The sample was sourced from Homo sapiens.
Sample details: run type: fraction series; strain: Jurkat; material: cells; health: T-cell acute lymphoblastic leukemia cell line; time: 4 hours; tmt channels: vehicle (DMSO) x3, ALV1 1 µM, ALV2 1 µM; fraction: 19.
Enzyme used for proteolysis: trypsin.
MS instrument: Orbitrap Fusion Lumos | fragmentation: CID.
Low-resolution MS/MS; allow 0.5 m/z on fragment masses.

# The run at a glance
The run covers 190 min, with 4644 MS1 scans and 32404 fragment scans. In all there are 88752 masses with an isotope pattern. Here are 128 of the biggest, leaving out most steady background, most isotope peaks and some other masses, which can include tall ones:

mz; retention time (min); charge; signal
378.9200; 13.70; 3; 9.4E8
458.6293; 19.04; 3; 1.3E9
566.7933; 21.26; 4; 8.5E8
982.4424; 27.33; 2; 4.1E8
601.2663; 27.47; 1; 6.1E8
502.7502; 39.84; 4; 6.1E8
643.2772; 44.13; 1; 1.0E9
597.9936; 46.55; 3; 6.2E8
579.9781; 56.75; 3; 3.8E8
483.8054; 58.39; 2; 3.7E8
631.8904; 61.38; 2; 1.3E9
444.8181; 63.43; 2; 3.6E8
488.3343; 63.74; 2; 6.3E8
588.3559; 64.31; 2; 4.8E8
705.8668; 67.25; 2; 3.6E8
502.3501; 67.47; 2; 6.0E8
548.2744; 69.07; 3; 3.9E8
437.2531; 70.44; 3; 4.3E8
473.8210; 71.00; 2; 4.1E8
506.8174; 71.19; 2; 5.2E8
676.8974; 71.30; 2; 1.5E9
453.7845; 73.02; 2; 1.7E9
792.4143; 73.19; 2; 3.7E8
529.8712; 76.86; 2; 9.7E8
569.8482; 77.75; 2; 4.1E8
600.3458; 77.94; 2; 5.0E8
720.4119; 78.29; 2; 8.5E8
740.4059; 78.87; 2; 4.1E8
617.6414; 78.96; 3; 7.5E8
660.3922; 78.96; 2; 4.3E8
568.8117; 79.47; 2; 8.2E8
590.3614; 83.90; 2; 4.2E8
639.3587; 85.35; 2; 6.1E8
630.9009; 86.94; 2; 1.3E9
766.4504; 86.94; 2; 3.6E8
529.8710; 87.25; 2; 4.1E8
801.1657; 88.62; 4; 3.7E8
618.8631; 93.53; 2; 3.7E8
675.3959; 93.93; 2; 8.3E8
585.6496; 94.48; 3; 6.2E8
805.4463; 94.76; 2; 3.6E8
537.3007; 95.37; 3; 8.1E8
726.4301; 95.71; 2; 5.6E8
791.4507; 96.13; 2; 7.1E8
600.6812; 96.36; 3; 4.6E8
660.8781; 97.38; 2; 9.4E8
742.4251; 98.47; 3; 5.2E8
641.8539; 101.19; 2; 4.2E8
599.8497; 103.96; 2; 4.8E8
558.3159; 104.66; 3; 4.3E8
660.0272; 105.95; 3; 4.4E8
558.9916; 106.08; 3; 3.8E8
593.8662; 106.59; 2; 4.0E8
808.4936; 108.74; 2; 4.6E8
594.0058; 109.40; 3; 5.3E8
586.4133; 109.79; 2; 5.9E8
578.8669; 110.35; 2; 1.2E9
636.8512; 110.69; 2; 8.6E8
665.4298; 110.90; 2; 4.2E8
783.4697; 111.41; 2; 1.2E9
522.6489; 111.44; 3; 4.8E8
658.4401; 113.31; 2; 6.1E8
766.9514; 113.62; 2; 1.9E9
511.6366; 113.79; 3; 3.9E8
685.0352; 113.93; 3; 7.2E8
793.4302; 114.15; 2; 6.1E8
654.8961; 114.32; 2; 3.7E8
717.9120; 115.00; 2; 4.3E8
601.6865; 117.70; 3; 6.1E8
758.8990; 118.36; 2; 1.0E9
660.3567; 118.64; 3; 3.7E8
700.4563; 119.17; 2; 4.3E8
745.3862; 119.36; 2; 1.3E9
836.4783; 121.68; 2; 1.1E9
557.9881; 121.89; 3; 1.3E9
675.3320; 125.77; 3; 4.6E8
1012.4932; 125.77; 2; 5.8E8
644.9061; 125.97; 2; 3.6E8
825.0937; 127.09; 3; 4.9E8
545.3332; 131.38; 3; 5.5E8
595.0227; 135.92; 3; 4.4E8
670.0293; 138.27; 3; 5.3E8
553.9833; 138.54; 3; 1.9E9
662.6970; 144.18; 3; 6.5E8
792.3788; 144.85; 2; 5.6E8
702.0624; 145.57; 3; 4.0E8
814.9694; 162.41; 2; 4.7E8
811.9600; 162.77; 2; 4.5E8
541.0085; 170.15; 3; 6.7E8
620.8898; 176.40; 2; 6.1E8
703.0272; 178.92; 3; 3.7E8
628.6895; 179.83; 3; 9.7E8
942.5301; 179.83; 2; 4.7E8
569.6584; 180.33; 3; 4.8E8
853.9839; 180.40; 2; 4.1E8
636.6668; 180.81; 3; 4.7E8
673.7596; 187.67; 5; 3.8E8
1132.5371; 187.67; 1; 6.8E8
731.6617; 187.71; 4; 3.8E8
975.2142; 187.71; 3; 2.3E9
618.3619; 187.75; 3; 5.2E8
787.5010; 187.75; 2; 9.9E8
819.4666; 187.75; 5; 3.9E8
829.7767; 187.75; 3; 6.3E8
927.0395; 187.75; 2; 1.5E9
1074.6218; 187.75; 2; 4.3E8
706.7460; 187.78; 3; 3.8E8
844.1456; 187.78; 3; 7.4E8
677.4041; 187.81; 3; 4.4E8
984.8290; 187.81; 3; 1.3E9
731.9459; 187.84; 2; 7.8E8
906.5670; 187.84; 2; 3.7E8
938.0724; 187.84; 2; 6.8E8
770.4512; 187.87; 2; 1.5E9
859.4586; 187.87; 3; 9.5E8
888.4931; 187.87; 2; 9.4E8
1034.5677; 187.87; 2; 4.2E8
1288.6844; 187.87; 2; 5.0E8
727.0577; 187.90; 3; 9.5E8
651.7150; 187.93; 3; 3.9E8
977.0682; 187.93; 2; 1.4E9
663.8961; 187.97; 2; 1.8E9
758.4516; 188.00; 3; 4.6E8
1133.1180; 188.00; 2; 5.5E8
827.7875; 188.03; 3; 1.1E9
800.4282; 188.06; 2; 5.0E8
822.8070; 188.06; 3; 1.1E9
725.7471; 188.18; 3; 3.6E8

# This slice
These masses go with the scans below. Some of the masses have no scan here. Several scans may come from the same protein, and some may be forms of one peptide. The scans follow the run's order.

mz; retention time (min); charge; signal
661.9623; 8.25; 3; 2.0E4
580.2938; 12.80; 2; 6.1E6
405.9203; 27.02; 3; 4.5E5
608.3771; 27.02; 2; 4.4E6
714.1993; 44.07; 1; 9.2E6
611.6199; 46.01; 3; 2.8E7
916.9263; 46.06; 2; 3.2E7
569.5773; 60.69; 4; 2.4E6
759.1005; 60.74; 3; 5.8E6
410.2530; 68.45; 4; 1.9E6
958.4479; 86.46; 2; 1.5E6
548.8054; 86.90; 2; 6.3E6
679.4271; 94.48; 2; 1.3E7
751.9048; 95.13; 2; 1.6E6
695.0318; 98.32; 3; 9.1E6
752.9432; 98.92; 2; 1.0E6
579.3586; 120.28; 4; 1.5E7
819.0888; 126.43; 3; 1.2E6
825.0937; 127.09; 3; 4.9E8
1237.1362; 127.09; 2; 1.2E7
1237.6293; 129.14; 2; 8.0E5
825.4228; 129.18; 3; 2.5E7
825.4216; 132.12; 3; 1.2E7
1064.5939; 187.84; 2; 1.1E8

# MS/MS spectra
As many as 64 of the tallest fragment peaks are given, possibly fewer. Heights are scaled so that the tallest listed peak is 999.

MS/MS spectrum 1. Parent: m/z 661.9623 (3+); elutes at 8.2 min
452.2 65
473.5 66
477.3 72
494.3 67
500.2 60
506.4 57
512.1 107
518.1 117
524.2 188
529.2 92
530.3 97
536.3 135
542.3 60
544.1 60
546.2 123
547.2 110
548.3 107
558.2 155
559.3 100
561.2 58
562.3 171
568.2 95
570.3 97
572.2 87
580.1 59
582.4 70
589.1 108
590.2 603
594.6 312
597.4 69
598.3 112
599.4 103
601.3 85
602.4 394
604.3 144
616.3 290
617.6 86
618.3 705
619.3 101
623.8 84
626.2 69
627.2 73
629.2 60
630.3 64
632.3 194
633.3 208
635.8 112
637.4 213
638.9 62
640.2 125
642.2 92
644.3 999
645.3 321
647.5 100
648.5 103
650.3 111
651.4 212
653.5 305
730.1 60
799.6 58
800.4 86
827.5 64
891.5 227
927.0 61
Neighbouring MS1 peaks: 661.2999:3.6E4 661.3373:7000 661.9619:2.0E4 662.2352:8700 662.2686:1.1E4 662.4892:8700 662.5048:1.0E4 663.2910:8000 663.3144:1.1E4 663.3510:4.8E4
Peak assignments: no assignments
Peptide matches: unidentified

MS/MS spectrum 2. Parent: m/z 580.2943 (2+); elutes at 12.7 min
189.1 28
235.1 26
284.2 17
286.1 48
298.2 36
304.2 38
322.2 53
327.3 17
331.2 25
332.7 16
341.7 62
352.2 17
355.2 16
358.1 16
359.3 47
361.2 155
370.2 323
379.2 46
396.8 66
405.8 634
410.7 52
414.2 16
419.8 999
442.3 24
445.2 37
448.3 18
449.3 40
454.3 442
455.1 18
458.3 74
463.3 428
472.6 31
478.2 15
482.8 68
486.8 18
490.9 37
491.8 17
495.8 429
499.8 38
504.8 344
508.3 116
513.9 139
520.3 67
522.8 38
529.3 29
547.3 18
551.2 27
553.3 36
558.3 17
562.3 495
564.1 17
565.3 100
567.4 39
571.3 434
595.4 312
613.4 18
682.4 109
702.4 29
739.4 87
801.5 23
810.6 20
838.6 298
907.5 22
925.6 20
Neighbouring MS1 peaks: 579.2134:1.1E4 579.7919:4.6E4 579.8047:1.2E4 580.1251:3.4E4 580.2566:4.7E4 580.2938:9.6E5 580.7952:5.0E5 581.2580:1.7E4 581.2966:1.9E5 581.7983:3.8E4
Peak assignments: 235.1 (y2 +TD) | 322.2 (y3 +S) | 565.3 (y6 +SGV) | 702.4 (y7 +H) | 801.5 (y8 +V) | 359.3 (b1 +(tmt)-E) | 458.3 (b2 +V) | 595.4 (b3 +H) | 682.4 (b4 +S) | 739.4 (b5 +G) | 370.2 (b5++) | 838.6 (b6 +V) | 419.8 (b6++) | 925.6 (b7 +S) | 463.3 (b7++) | 513.9 (b8++ +T) | 304.2 (y3-H2O) | 361.2 (b5-H2O++) | 907.5 (b7-H2O) | 567.4 (a3) | 571.3 (parent-H2O++)
Peptide matches: {"(tmt)-EVHSGVSTD": "99%"}

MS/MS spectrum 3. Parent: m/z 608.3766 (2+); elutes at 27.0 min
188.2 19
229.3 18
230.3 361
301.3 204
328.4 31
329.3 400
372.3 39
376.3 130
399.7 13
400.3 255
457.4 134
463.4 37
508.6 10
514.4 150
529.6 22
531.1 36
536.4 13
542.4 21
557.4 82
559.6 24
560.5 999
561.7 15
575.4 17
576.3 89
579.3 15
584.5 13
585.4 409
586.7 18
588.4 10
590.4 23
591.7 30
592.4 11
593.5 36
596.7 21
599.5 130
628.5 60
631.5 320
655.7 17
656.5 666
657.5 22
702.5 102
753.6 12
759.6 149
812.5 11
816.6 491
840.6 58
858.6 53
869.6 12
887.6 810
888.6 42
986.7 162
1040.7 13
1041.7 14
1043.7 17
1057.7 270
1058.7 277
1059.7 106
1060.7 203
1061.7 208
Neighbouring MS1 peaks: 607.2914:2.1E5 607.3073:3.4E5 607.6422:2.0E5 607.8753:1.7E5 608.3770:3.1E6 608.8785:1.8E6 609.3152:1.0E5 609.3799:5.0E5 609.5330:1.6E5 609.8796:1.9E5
Peak assignments: 376.3 (y1 +K(tmt)) | 463.4 (y2 +S) | 560.5 (y3 +P) | 631.5 (y4 +A) | 702.5 (y5 +A) | 759.6 (y6 +G) | 816.6 (y7 +G) | 887.6 (y8 +A) | 329.3 (b1 +(tmt)-V) | 400.3 (b2 +A) | 457.4 (b3 +G) | 514.4 (b4 +G) | 585.4 (b5 +A) | 656.5 (b6 +A) | 840.6 (b8 +PS) | 542.4 (y3-H2O) | 301.3 (a1) | 372.3 (a2) | 557.4 (a5) | 628.5 (a6) | 599.5 (parent-H2O++) | 657.5 (b6 isotope) | 888.6 (y8 isotope)
Peptide matches: {"(tmt)-VAGGAAPSK(tmt)": "99%"}

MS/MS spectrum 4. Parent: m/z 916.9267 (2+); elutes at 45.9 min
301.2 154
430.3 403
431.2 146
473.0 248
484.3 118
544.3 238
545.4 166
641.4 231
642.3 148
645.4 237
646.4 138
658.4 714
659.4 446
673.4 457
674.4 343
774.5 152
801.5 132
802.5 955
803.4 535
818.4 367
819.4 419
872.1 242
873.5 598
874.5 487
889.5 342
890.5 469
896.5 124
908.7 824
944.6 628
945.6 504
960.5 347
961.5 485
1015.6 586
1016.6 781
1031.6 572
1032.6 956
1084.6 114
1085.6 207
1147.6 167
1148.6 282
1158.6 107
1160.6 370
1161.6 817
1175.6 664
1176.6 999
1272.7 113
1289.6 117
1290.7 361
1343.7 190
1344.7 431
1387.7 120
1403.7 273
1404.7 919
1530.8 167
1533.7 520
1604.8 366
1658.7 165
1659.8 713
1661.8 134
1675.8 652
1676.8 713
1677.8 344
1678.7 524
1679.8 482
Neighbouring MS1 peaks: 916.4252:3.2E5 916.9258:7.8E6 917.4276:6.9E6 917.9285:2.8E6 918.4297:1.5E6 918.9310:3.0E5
Peak assignments: 658.4 (y5) | 818.4 (y6 +C(cam)) | 889.5 (y7 +A) | 960.5 (y8 +A) | 1031.6 (y9 +A) | 1160.6 (y10 +E) | 1289.6 (y11 +E) | 1403.7 (y12 +N) | 301.2 (b1 +(tmt)-A) | 430.3 (b2 +E) | 673.4 (b4 +NE) | 802.5 (b5 +E) | 873.5 (b6 +A) | 944.6 (b7 +A) | 1015.6 (b8 +A) | 1175.6 (b9 +C(cam)) | 1272.7 (b10 +P) | 1343.7 (b11 +A) | 1658.7 (b13 +WE) | 641.4 (y5-NH3) | 801.5 (y6-NH3) | 1158.6 (b9-NH3) | 774.5 (a5) | 1147.6 (a9) | 544.3 (b3 or y4-NH3) | 645.4 (a4 or y11++) | 431.2 (b2 isotope) | 803.4 (b5 isotope)
Peptide matches: {"(tmt)-AENEEAAAC(cam)PAWER": "99%"}

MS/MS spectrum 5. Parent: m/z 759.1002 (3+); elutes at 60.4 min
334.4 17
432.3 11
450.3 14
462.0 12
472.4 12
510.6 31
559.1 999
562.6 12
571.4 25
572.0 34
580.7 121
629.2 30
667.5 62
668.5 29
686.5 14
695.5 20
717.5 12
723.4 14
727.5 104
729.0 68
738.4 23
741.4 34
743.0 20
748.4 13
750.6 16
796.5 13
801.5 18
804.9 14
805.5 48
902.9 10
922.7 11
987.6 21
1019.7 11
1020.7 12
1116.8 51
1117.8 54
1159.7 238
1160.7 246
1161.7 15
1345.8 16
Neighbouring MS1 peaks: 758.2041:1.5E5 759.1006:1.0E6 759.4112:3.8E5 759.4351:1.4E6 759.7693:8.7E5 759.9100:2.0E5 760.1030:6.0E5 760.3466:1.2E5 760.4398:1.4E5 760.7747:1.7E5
Peak assignments: 667.5 (y4) | 738.4 (y5 +A) | 510.6 (y8++ +PPS) | 1116.8 (y9 +P) | 559.1 (y9++) | 1159.7 (b9) | 580.7 (b9++) | 629.2 (b10++ +P) | 571.4 (b9-H2O++)
Peptide matches: {"NK(tmt)PGPYSSVPPPSAPPPK(tmt)": "90%"}

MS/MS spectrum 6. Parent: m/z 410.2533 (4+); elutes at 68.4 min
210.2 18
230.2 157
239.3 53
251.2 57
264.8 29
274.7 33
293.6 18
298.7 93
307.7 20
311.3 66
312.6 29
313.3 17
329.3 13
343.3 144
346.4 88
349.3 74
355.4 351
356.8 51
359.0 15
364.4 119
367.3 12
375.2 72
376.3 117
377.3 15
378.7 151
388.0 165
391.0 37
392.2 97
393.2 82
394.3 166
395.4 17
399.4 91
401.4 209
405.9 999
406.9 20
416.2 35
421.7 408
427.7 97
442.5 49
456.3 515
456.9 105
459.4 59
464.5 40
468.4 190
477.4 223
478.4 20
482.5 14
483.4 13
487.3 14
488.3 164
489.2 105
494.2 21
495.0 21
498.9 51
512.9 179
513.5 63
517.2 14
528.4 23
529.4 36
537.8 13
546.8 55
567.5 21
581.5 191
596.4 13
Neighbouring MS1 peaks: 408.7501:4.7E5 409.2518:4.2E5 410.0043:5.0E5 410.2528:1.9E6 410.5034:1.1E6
Peak assignments: 376.3 (y1 +K(tmt)) | 364.4 (y4++ +LHT) | 416.2 (b1 +(tmt)-W) | 529.4 (b2 +L) | 343.3 (b3++ +R) | 392.2 (b4++ +P) | 456.3 (b5++ +E) | 512.9 (b6++ +L) | 581.5 (b7++ +H) | 421.7 (b8+++ +T) | 459.4 (y2-H2O) | 355.4 (y4-H2O++) | 477.4 (y2 or y6++) | 405.9 (parent-H2O++++) | 377.3 (y1 isotope)
Peptide matches: {"(tmt)-WLRPELHTK(tmt)": "50%", "(tmt)-WLRPEIHTK(tmt)": "50%"}
Mass alone cannot separate the I and L versions.

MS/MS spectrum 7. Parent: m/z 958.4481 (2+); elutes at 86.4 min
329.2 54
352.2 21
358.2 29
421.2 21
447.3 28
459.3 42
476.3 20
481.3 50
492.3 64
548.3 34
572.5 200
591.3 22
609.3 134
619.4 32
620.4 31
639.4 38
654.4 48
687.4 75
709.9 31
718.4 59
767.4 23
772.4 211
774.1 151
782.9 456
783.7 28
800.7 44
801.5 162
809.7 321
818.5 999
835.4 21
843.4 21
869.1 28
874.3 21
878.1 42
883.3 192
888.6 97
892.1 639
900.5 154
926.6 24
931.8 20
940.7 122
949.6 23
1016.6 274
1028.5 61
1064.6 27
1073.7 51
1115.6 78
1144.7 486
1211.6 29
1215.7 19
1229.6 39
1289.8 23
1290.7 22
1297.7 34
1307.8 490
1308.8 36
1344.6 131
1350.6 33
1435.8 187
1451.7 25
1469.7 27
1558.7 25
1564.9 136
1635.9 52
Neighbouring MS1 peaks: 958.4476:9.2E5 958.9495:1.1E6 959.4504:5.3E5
Peak assignments: 352.2 (y3 +AFD) | 481.3 (y4 +E) | 609.3 (y5 +Q) | 772.4 (y6 +Y) | 843.4 (y7 +A) | 900.5 (y8 +G) | 1028.5 (y9 +Q) | 1115.6 (y10 +S) | 1229.6 (y11 +N) | 1344.6 (y12 +D) | 1558.7 (y14 +TI) | 358.2 (b1 +(tmt)-Q) | 459.3 (b2 +T) | 572.5 (b3 +I) | 687.4 (b4 +D) | 801.5 (b5 +N) | 888.6 (b6 +S) | 1016.6 (b7 +Q) | 1073.7 (b8 +G) | 1144.7 (b9 +A) | 1307.8 (b10 +Y) | 1435.8 (b11 +Q) | 1564.9 (b12 +E) | 1635.9 (b13 +A) | 591.3 (y5-H2O) | 1211.6 (y11-H2O) | 783.7 (b5-H2O) | 1289.8 (b10-H2O) | 949.6 (parent-H2O++) | 1308.8 (b10 isotope)
Peptide matches: {"(tmt)-QTIDNSQGAYQEAFD": "99%"}

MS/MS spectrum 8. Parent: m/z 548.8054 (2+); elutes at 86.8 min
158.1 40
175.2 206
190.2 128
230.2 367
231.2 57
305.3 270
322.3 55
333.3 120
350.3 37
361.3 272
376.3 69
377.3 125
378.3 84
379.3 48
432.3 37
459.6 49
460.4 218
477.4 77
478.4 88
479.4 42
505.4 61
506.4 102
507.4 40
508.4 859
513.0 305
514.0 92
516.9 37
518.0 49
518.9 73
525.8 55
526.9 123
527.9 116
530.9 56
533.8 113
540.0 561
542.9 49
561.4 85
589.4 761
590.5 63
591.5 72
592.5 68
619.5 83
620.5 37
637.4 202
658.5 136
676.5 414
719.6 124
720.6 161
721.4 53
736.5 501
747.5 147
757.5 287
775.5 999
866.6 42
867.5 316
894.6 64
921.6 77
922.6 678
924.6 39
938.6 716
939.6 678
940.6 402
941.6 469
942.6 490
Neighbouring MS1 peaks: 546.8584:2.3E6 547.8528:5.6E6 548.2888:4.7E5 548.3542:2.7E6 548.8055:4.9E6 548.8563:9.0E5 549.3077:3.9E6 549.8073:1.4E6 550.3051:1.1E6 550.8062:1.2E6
Peak assignments: 175.2 (y1 +R) | 322.3 (y2 +F) | 508.4 (y4 +SV) | 637.4 (y5 +E) | 736.5 (y6 +V) | 361.3 (b1 +(tmt)-M) | 460.4 (b2 +V) | 589.4 (b3 +E) | 676.5 (b4 +S) | 775.5 (b5 +V) | 922.6 (b6 +F) | 158.1 (y1-NH3) | 305.3 (y2-NH3) | 658.5 (b4-H2O) | 757.5 (b5-H2O) | 333.3 (a1) | 432.3 (a2) | 561.4 (a3) | 747.5 (a5) | 894.6 (a6) | 540.0 (parent-H2O++) | 590.5 (b3 isotope)
Peptide matches: {"(tmt)-MVESVFR": "99%"}

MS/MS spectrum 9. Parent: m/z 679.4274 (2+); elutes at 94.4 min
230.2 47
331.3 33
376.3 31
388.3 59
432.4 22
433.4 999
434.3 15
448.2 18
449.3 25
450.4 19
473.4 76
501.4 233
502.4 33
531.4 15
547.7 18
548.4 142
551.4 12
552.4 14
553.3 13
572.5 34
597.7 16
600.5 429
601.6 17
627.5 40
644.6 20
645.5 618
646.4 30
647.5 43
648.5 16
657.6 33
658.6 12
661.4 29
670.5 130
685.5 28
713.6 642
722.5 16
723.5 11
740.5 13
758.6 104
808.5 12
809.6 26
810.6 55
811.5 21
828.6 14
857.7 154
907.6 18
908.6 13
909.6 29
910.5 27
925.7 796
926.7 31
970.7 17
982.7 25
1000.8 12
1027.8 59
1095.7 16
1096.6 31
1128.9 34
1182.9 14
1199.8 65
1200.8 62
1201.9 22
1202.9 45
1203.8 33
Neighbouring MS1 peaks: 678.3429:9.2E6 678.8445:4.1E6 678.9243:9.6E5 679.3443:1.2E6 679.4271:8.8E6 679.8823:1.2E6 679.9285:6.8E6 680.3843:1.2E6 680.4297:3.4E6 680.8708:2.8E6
Peak assignments: 376.3 (y1 +K(tmt)) | 433.4 (y2 +G) | 548.4 (y3 +N(deam)) | 645.5 (y4 +P) | 758.6 (y5 +L) | 857.7 (y6 +V) | 1027.8 (y8 +GI) | 331.3 (b1 +(tmt)-T) | 388.3 (b2 +G) | 501.4 (b3 +I) | 600.5 (b4 +V) | 713.6 (b5 +L) | 810.6 (b6 +P) | 925.7 (b7 +N(deam)) | 982.7 (b8 +G) | 627.5 (y4-H2O) | 907.6 (b7-H2O) | 473.4 (a3) | 572.5 (a4) | 685.5 (a5) | 670.5 (parent-H2O++) | 434.3 (y2 isotope) | 502.4 (b3 isotope) | 601.6 (b4 isotope) | 646.4 (y4 isotope) | 811.5 (b6 isotope) | 926.7 (b7 isotope)
Peptide matches: {"(tmt)-TGIVLPN(deam)GK(tmt)": "99%"}

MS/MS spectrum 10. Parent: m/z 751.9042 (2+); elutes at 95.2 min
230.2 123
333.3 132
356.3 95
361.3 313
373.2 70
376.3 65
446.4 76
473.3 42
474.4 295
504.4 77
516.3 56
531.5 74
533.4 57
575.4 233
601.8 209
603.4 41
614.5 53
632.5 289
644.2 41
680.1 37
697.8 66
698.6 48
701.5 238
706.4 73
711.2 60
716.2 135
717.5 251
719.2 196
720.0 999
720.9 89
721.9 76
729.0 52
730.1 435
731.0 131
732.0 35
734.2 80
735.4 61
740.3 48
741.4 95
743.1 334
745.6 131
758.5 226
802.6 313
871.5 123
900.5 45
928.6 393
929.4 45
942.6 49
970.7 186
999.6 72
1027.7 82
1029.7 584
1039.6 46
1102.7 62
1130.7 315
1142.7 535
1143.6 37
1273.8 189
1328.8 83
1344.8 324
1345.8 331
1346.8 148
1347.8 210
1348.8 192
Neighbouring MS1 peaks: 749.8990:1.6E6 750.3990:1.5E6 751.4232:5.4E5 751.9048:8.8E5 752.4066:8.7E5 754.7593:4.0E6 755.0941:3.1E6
Peak assignments: 373.2 (y3 +PTR) | 533.4 (y4 +C(cam)) | 701.5 (y6 +PA) | 758.5 (y7 +G) | 871.5 (y8 +L) | 928.6 (y9 +G) | 1029.7 (y10 +T) | 1142.7 (y11 +L) | 361.3 (b1 +(tmt)-M) | 474.4 (b2 +L) | 575.4 (b3 +T) | 632.5 (b4 +G) | 745.6 (b5 +L) | 802.6 (b6 +G) | 970.7 (b8 +PA) | 1130.7 (b9 +C(cam)) | 1328.8 (b11 +PT) | 356.3 (y3-NH3) | 516.3 (y4-NH3) | 741.4 (y7-NH3) | 614.5 (b4-H2O) | 333.3 (a1) | 446.4 (a2) | 717.5 (a5) | 942.6 (a8) | 1102.7 (a9) | 743.1 (parent-H2O++) | 929.4 (y9 isotope) | 1143.6 (y11 isotope)
Peptide matches: {"(tmt)-MLTGLGPAC(cam)PTR": "99%"}

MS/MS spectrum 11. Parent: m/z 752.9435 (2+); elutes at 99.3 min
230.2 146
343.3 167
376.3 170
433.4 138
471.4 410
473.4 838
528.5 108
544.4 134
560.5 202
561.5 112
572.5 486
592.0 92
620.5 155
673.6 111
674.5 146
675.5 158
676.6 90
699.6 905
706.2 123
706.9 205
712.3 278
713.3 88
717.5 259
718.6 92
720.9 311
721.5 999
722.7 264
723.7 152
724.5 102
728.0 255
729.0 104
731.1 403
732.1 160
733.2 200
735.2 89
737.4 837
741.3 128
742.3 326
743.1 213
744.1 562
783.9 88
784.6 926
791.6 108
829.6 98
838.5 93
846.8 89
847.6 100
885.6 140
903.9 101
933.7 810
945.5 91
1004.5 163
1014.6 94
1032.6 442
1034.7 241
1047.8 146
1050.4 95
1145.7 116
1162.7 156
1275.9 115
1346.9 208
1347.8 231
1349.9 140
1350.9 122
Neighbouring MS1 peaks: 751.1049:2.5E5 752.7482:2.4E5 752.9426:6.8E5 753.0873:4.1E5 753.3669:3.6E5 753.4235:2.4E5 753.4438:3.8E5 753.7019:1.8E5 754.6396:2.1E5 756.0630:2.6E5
Peak assignments: 376.3 (y1 +K(tmt)) | 473.4 (y2 +P) | 620.5 (y3 +F) | 721.5 (y4 +T) | 933.7 (y6 +PN(deam)) | 1034.7 (y7 +T) | 1162.7 (y8 +Q) | 343.3 (b1 +(tmt)-L) | 471.4 (b2 +Q) | 572.5 (b3 +T) | 784.6 (b5 +PN(deam)) | 885.6 (b6 +T) | 1032.6 (b7 +F) | 1145.7 (y8-NH3) | 1014.6 (b7-H2O) | 544.4 (a3) | 744.1 (parent-H2O++) | 722.7 (y4 isotope)
Peptide matches: {"(tmt)-LQTPN(deam)TFPK(tmt)": "99%"}

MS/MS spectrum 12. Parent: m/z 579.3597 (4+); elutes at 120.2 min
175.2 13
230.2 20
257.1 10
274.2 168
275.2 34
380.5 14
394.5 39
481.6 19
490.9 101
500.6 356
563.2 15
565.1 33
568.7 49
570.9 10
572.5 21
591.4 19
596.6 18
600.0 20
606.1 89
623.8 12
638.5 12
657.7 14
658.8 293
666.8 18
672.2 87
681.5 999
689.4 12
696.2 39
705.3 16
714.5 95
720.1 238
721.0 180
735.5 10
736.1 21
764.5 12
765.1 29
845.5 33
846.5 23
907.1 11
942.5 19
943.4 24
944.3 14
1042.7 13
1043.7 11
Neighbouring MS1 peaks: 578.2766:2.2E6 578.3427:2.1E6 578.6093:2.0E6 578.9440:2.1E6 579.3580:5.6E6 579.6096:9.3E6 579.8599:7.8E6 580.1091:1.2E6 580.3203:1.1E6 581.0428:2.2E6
Peak assignments: 274.2 (y2 +VR) | 845.5 (y7) | 658.8 (y9++ +LK(tmt)) | 943.4 (y12++ +K(tmt)PD) | 394.5 (b3++ +(tmt)-ISK(tmt)) | 490.9 (b7+++) | 606.1 (b10+++ +PFT) | 681.5 (b12+++ +PE) | 714.5 (b13+++ +V) | 500.6 (b5++ or y4) | 846.5 (y7 isotope)
Peptide matches: {"(tmt)-ISK(tmt)PDLK(tmt)PFTPEVR": "90%"}

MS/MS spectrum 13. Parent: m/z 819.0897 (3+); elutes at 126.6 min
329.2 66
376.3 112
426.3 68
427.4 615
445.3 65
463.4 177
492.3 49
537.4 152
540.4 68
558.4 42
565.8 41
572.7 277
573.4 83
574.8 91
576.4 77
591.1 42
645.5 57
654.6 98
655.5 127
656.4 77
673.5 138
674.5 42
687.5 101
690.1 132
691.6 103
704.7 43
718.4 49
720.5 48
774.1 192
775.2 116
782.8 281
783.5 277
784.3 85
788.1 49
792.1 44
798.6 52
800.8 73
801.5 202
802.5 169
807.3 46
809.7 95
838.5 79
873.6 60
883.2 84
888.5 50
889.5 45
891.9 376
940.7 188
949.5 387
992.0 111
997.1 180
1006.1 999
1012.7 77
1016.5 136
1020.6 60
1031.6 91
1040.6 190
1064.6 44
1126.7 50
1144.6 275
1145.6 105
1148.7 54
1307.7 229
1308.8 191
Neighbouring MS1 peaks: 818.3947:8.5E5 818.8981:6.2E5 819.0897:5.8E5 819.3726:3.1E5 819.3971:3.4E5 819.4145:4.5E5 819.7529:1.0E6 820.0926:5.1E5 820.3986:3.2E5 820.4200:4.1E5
Peak assignments: 376.3 (y1 +K(tmt)) | 463.4 (y2 +S) | 576.4 (y3 +I) | 673.5 (y4 +D(-h2o)) | 1020.6 (y7 +EAF) | 1148.7 (y8 +Q) | 720.5 (y11++ +GAY) | 687.5 (b4) | 801.5 (b5 +N) | 888.5 (b6 +S) | 1016.5 (b7 +Q) | 537.4 (b8++ +G) | 1144.6 (b9 +A) | 1307.7 (b10 +Y) | 654.6 (b10++) | 718.4 (b11++ +Q) | 891.9 (b14++ +EAF) | 940.7 (b15++ +D(-h2o)) | 997.1 (b16++ +I) | 558.4 (y3-H2O) | 655.5 (y4-H2O) | 873.6 (y6-H2O) | 645.5 (b10-H2O++) | 774.1 (b12-H2O++) | 809.7 (b13-H2O++) | 883.2 (b14-H2O++) | 1031.6 (b17-H2O++) | 1040.6 (b17++ or y17-H2O++) | 674.5 (y4 isotope) | 1145.6 (b9 isotope) | 1308.8 (b10 isotope)
Peptide matches: {"(tmt)-QTIDNSQGAYQEAFD(-h2o)ISK(tmt)": "40%", "(tmt)-QTIDNSQGAYQEAFDIS(-h2o)K(tmt)": "30%", "(tmt)-QTIDNSQGAYQE(-h2o)AFDISK(tmt)": "15%"}
Localization is not certain.

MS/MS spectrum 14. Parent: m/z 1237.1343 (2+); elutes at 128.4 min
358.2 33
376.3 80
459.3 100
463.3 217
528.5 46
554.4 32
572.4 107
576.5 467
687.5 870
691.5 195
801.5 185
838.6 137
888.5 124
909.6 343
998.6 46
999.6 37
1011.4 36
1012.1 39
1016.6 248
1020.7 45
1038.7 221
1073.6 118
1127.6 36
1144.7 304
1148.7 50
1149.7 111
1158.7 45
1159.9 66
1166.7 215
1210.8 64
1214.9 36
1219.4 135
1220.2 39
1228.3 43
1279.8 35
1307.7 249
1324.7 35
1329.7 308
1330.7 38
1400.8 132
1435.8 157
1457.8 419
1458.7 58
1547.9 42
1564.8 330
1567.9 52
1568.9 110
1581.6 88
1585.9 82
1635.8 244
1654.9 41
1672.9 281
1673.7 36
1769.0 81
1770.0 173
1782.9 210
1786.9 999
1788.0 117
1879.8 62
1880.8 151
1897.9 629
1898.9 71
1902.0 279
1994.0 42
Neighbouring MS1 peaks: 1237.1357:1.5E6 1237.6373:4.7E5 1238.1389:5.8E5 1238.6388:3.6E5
Relative to scan 7, this peptide measures about 557.37 Da heavier. Shared peaks include scan 7's b6, b7, b8, b9, b10, b11, b12 and b13. Moved by the same mass: that scan's y3 to 909.6 (y6 here), y4 to 1038.7 (y7 here), y5 to 1166.7 (y8 here), y6 to 1329.7 (y9 here), y7 to 1400.8 (y10 here).
Peak assignments: 376.3 (y1 +K(tmt)) | 463.3 (y2 +S) | 576.5 (y3 +I) | 691.5 (y4 +D) | 838.6 (y5 +F) | 909.6 (y6 +A) | 1038.7 (y7 +E) | 1166.7 (y8 +Q) | 1329.7 (y9 +Y) | 1400.8 (y10 +A) | 1457.8 (y11 +G) | 1585.9 (y12 +Q) | 1672.9 (y13 +S) | 1786.9 (y14 +N) | 1902.0 (y15 +D) | 358.2 (b1 +(tmt)-Q) | 459.3 (b2 +T) | 572.4 (b3 +I) | 687.5 (b4 +D) | 801.5 (b5 +N) | 888.5 (b6 +S) | 1016.6 (b7 +Q) | 1073.6 (b8 +G) | 1144.7 (b9 +A) | 1307.7 (b10 +Y) | 1435.8 (b11 +Q) | 1564.8 (b12 +E) | 1635.8 (b13 +A) | 1782.9 (b14 +F) | 1897.9 (b15 +D) | 1020.7 (y7-H2O) | 1148.7 (y8-H2O) | 1149.7 (y8-NH3) | 1567.9 (y12-H2O) | 1568.9 (y12-NH3) | 1654.9 (y13-H2O) | 1769.0 (y14-H2O) | 1770.0 (y14-NH3) | 554.4 (b3-H2O) | 998.6 (b7-H2O) | 1127.6 (b9-NH3) | 1547.9 (b12-NH3) | 1879.8 (b15-H2O) | 1994.0 (b16-NH3) | 1228.3 (parent-H2O++) | 1330.7 (y9 isotope) | 1458.7 (y11 isotope) | 1788.0 (y14 isotope) | 1898.9 (b15 isotope)
Peptide matches: {"(tmt)-QTIDNSQGAYQEAFDISK(tmt)": "99%"}

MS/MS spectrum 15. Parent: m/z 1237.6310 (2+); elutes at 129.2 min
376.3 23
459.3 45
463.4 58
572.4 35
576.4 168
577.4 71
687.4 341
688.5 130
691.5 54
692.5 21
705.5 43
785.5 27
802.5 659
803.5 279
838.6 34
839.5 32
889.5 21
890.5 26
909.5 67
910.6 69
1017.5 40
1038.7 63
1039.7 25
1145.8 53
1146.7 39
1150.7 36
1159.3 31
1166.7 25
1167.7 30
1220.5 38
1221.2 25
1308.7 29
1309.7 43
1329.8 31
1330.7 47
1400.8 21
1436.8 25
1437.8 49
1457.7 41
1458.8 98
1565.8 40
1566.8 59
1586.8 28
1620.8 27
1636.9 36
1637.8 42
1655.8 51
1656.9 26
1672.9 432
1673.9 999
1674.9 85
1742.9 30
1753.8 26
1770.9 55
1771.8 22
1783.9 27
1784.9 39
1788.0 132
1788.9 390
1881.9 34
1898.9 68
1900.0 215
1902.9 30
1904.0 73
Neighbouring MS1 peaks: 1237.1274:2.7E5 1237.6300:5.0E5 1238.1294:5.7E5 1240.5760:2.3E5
Compared with scan 14, this peptide measures about 0.99 Da heavier. Shared peaks include scan 14's y5, y6, y7, y8, y9, y10, y11 and y13.
Peak assignments: 376.3 (y1 +K(tmt)) | 463.4 (y2 +S) | 576.4 (y3 +I) | 691.5 (y4 +D) | 838.6 (y5 +F) | 909.5 (y6 +A) | 1038.7 (y7 +E) | 1166.7 (y8 +Q) | 1329.8 (y9 +Y) | 1400.8 (y10 +A) | 1457.7 (y11 +G) | 1672.9 (y13 +SQ) | 1788.0 (y14 +N(deam)) | 1902.9 (y15 +D) | 459.3 (b2 +(tmt)-QT) | 572.4 (b3 +I) | 687.4 (b4 +D) | 802.5 (b5 +N(deam)) | 889.5 (b6 +S) | 1017.5 (b7 +Q) | 1145.8 (b9 +GA) | 1308.7 (b10 +Y) | 1436.8 (b11 +Q) | 1565.8 (b12 +E) | 1636.9 (b13 +A) | 1783.9 (b14 +F) | 1898.9 (b15 +D) | 1655.8 (y13-NH3) | 1770.9 (y14-NH3) | 785.5 (b5-NH3) | 1881.9 (b15-NH3) | 577.4 (y3 isotope) | 688.5 (b4 isotope) | 692.5 (y4 isotope) | 803.5 (b5 isotope) | 1039.7 (y7 isotope) | 1146.7 (b9 isotope) | 1637.8 (b13 isotope) | 1656.9 (y13-NH3 isotope) | 1771.8 (y14-NH3 isotope)
Peptide matches: {"(tmt)-QTIDN(deam)SQGAYQEAFDISK(tmt)": "95%"}

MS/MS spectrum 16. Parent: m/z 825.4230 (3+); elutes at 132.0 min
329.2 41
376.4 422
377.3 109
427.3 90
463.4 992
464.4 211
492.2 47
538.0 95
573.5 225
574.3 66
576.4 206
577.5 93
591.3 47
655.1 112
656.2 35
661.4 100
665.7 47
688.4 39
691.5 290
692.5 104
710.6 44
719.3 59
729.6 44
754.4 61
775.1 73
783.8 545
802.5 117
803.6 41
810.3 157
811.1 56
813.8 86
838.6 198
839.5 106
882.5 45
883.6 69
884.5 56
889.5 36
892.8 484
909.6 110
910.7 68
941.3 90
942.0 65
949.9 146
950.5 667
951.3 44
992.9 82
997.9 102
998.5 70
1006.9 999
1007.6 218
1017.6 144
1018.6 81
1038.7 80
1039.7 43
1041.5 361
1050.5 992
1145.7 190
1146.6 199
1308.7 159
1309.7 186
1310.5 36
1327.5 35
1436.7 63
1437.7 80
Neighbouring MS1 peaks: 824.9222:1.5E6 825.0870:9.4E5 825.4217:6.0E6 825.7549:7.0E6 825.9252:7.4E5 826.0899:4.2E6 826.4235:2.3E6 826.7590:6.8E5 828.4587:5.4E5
Same neutral mass as scan 15, in a different charge state, but 3 min later. A modification may sit on another residue here, which would move the fragments between the two sites. Shared peaks include that scan's b11, y1, y2, y3, y4, y5, y6 and y7.
Peak assignments: 376.4 (y1 +K(tmt)) | 463.4 (y2 +S) | 576.4 (y3 +I) | 691.5 (y4 +D) | 838.6 (y5 +F) | 909.6 (y6 +A) | 1038.7 (y7 +E) | 665.7 (y9++ +YQ) | 729.6 (y11++ +GA) | 573.5 (b3 +(tmt)-Q(deam)TI) | 688.4 (b4 +D) | 802.5 (b5 +N) | 889.5 (b6 +S) | 1017.6 (b7 +Q) | 538.0 (b8++ +G) | 1145.7 (b9 +A) | 1308.7 (b10 +Y) | 655.1 (b10++) | 1436.7 (b11 +Q) | 783.8 (b12++ +E) | 892.8 (b14++ +AF) | 949.9 (b15++ +D) | 1006.9 (b16++ +I) | 883.6 (b14-H2O++) | 941.3 (b15-H2O++) | 377.3 (y1 isotope) | 464.4 (y2 isotope) | 574.3 (b3 isotope) | 577.5 (y3 isotope) | 692.5 (y4 isotope) | 803.6 (b5 isotope) | 839.5 (y5 isotope) | 910.7 (y6 isotope) | 1018.6 (b7 isotope) | 1039.7 (y7 isotope)
Peptide matches: {"(tmt)-Q(deam)TIDNSQGAYQEAFDISK(tmt)": "75%", "(tmt)-QTIDN(deam)SQGAYQEAFDISK(tmt)": "20%"}
Localization is not certain.

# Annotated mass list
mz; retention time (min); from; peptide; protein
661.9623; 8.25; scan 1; unknown; -
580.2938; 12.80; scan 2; (tmt)-EVHSGVSTD; TRB (or a close relative)
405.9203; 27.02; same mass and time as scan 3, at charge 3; (tmt)-VAGGAAPSK(tmt); NOLC1
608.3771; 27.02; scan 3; (tmt)-VAGGAAPSK(tmt); NOLC1
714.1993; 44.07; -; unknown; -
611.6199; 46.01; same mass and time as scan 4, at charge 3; (tmt)-AENEEAAAC(cam)PAWER; MAP1A
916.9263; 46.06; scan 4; (tmt)-AENEEAAAC(cam)PAWER; MAP1A
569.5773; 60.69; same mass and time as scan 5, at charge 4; NK(tmt)PGPYSSVPPPSAPPPK(tmt); NOLC1
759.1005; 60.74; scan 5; NK(tmt)PGPYSSVPPPSAPPPK(tmt); NOLC1
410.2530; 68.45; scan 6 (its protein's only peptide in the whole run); (tmt)-WLRPELHTK(tmt) (I or L uncertain); ZNF215 (or a close relative) (rests on one peptide)
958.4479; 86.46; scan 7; (tmt)-QTIDNSQGAYQEAFD; YWHAQ
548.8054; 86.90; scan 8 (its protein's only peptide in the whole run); (tmt)-MVESVFR; RASGRP2 (rests on one peptide)
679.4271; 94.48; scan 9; (tmt)-TGIVLPN(deam)GK(tmt); MAP1A
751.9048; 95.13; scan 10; (tmt)-MLTGLGPAC(cam)PTR; MAP1A
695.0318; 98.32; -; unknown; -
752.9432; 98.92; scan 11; (tmt)-LQTPN(deam)TFPK(tmt); NOLC1
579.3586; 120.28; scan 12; (tmt)-ISK(tmt)PDLK(tmt)PFTPEVR; MAP1A
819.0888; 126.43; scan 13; (tmt)-QTIDNSQGAYQEAFD(-h2o)ISK(tmt) (site uncertain); YWHAQ
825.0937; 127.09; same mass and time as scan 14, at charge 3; (tmt)-QTIDNSQGAYQEAFDISK(tmt); YWHAQ
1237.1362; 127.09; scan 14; (tmt)-QTIDNSQGAYQEAFDISK(tmt); YWHAQ
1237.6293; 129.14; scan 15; (tmt)-QTIDN(deam)SQGAYQEAFDISK(tmt); YWHAQ
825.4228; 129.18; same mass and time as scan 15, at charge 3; (tmt)-QTIDN(deam)SQGAYQEAFDISK(tmt); YWHAQ
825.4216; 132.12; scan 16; (tmt)-Q(deam)TIDNSQGAYQEAFDISK(tmt) (site uncertain); YWHAQ
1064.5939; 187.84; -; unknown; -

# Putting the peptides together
- Scans 3, 5 and 11: 3 peptides of Nucleolar and coiled-body phosphoprotein 1 (NOLC1, Q14978). These scans cover residues 284-301, 497-505 and 605-613 of its 699 residues.
- Scans 4, 9, 10 and 12: 4 peptides of Microtubule-associated protein 1A (MAP1A, P78559). These scans cover residues 227-235, 459-472, 1975-1986 and 2377-2390 of its 2803 residues.
- Scans 7, 13, 14, 15 and 16: 2 peptides of 14-3-3 protein theta (YWHAQ, P27348). These scans cover residues 140-157 of its 245 residues.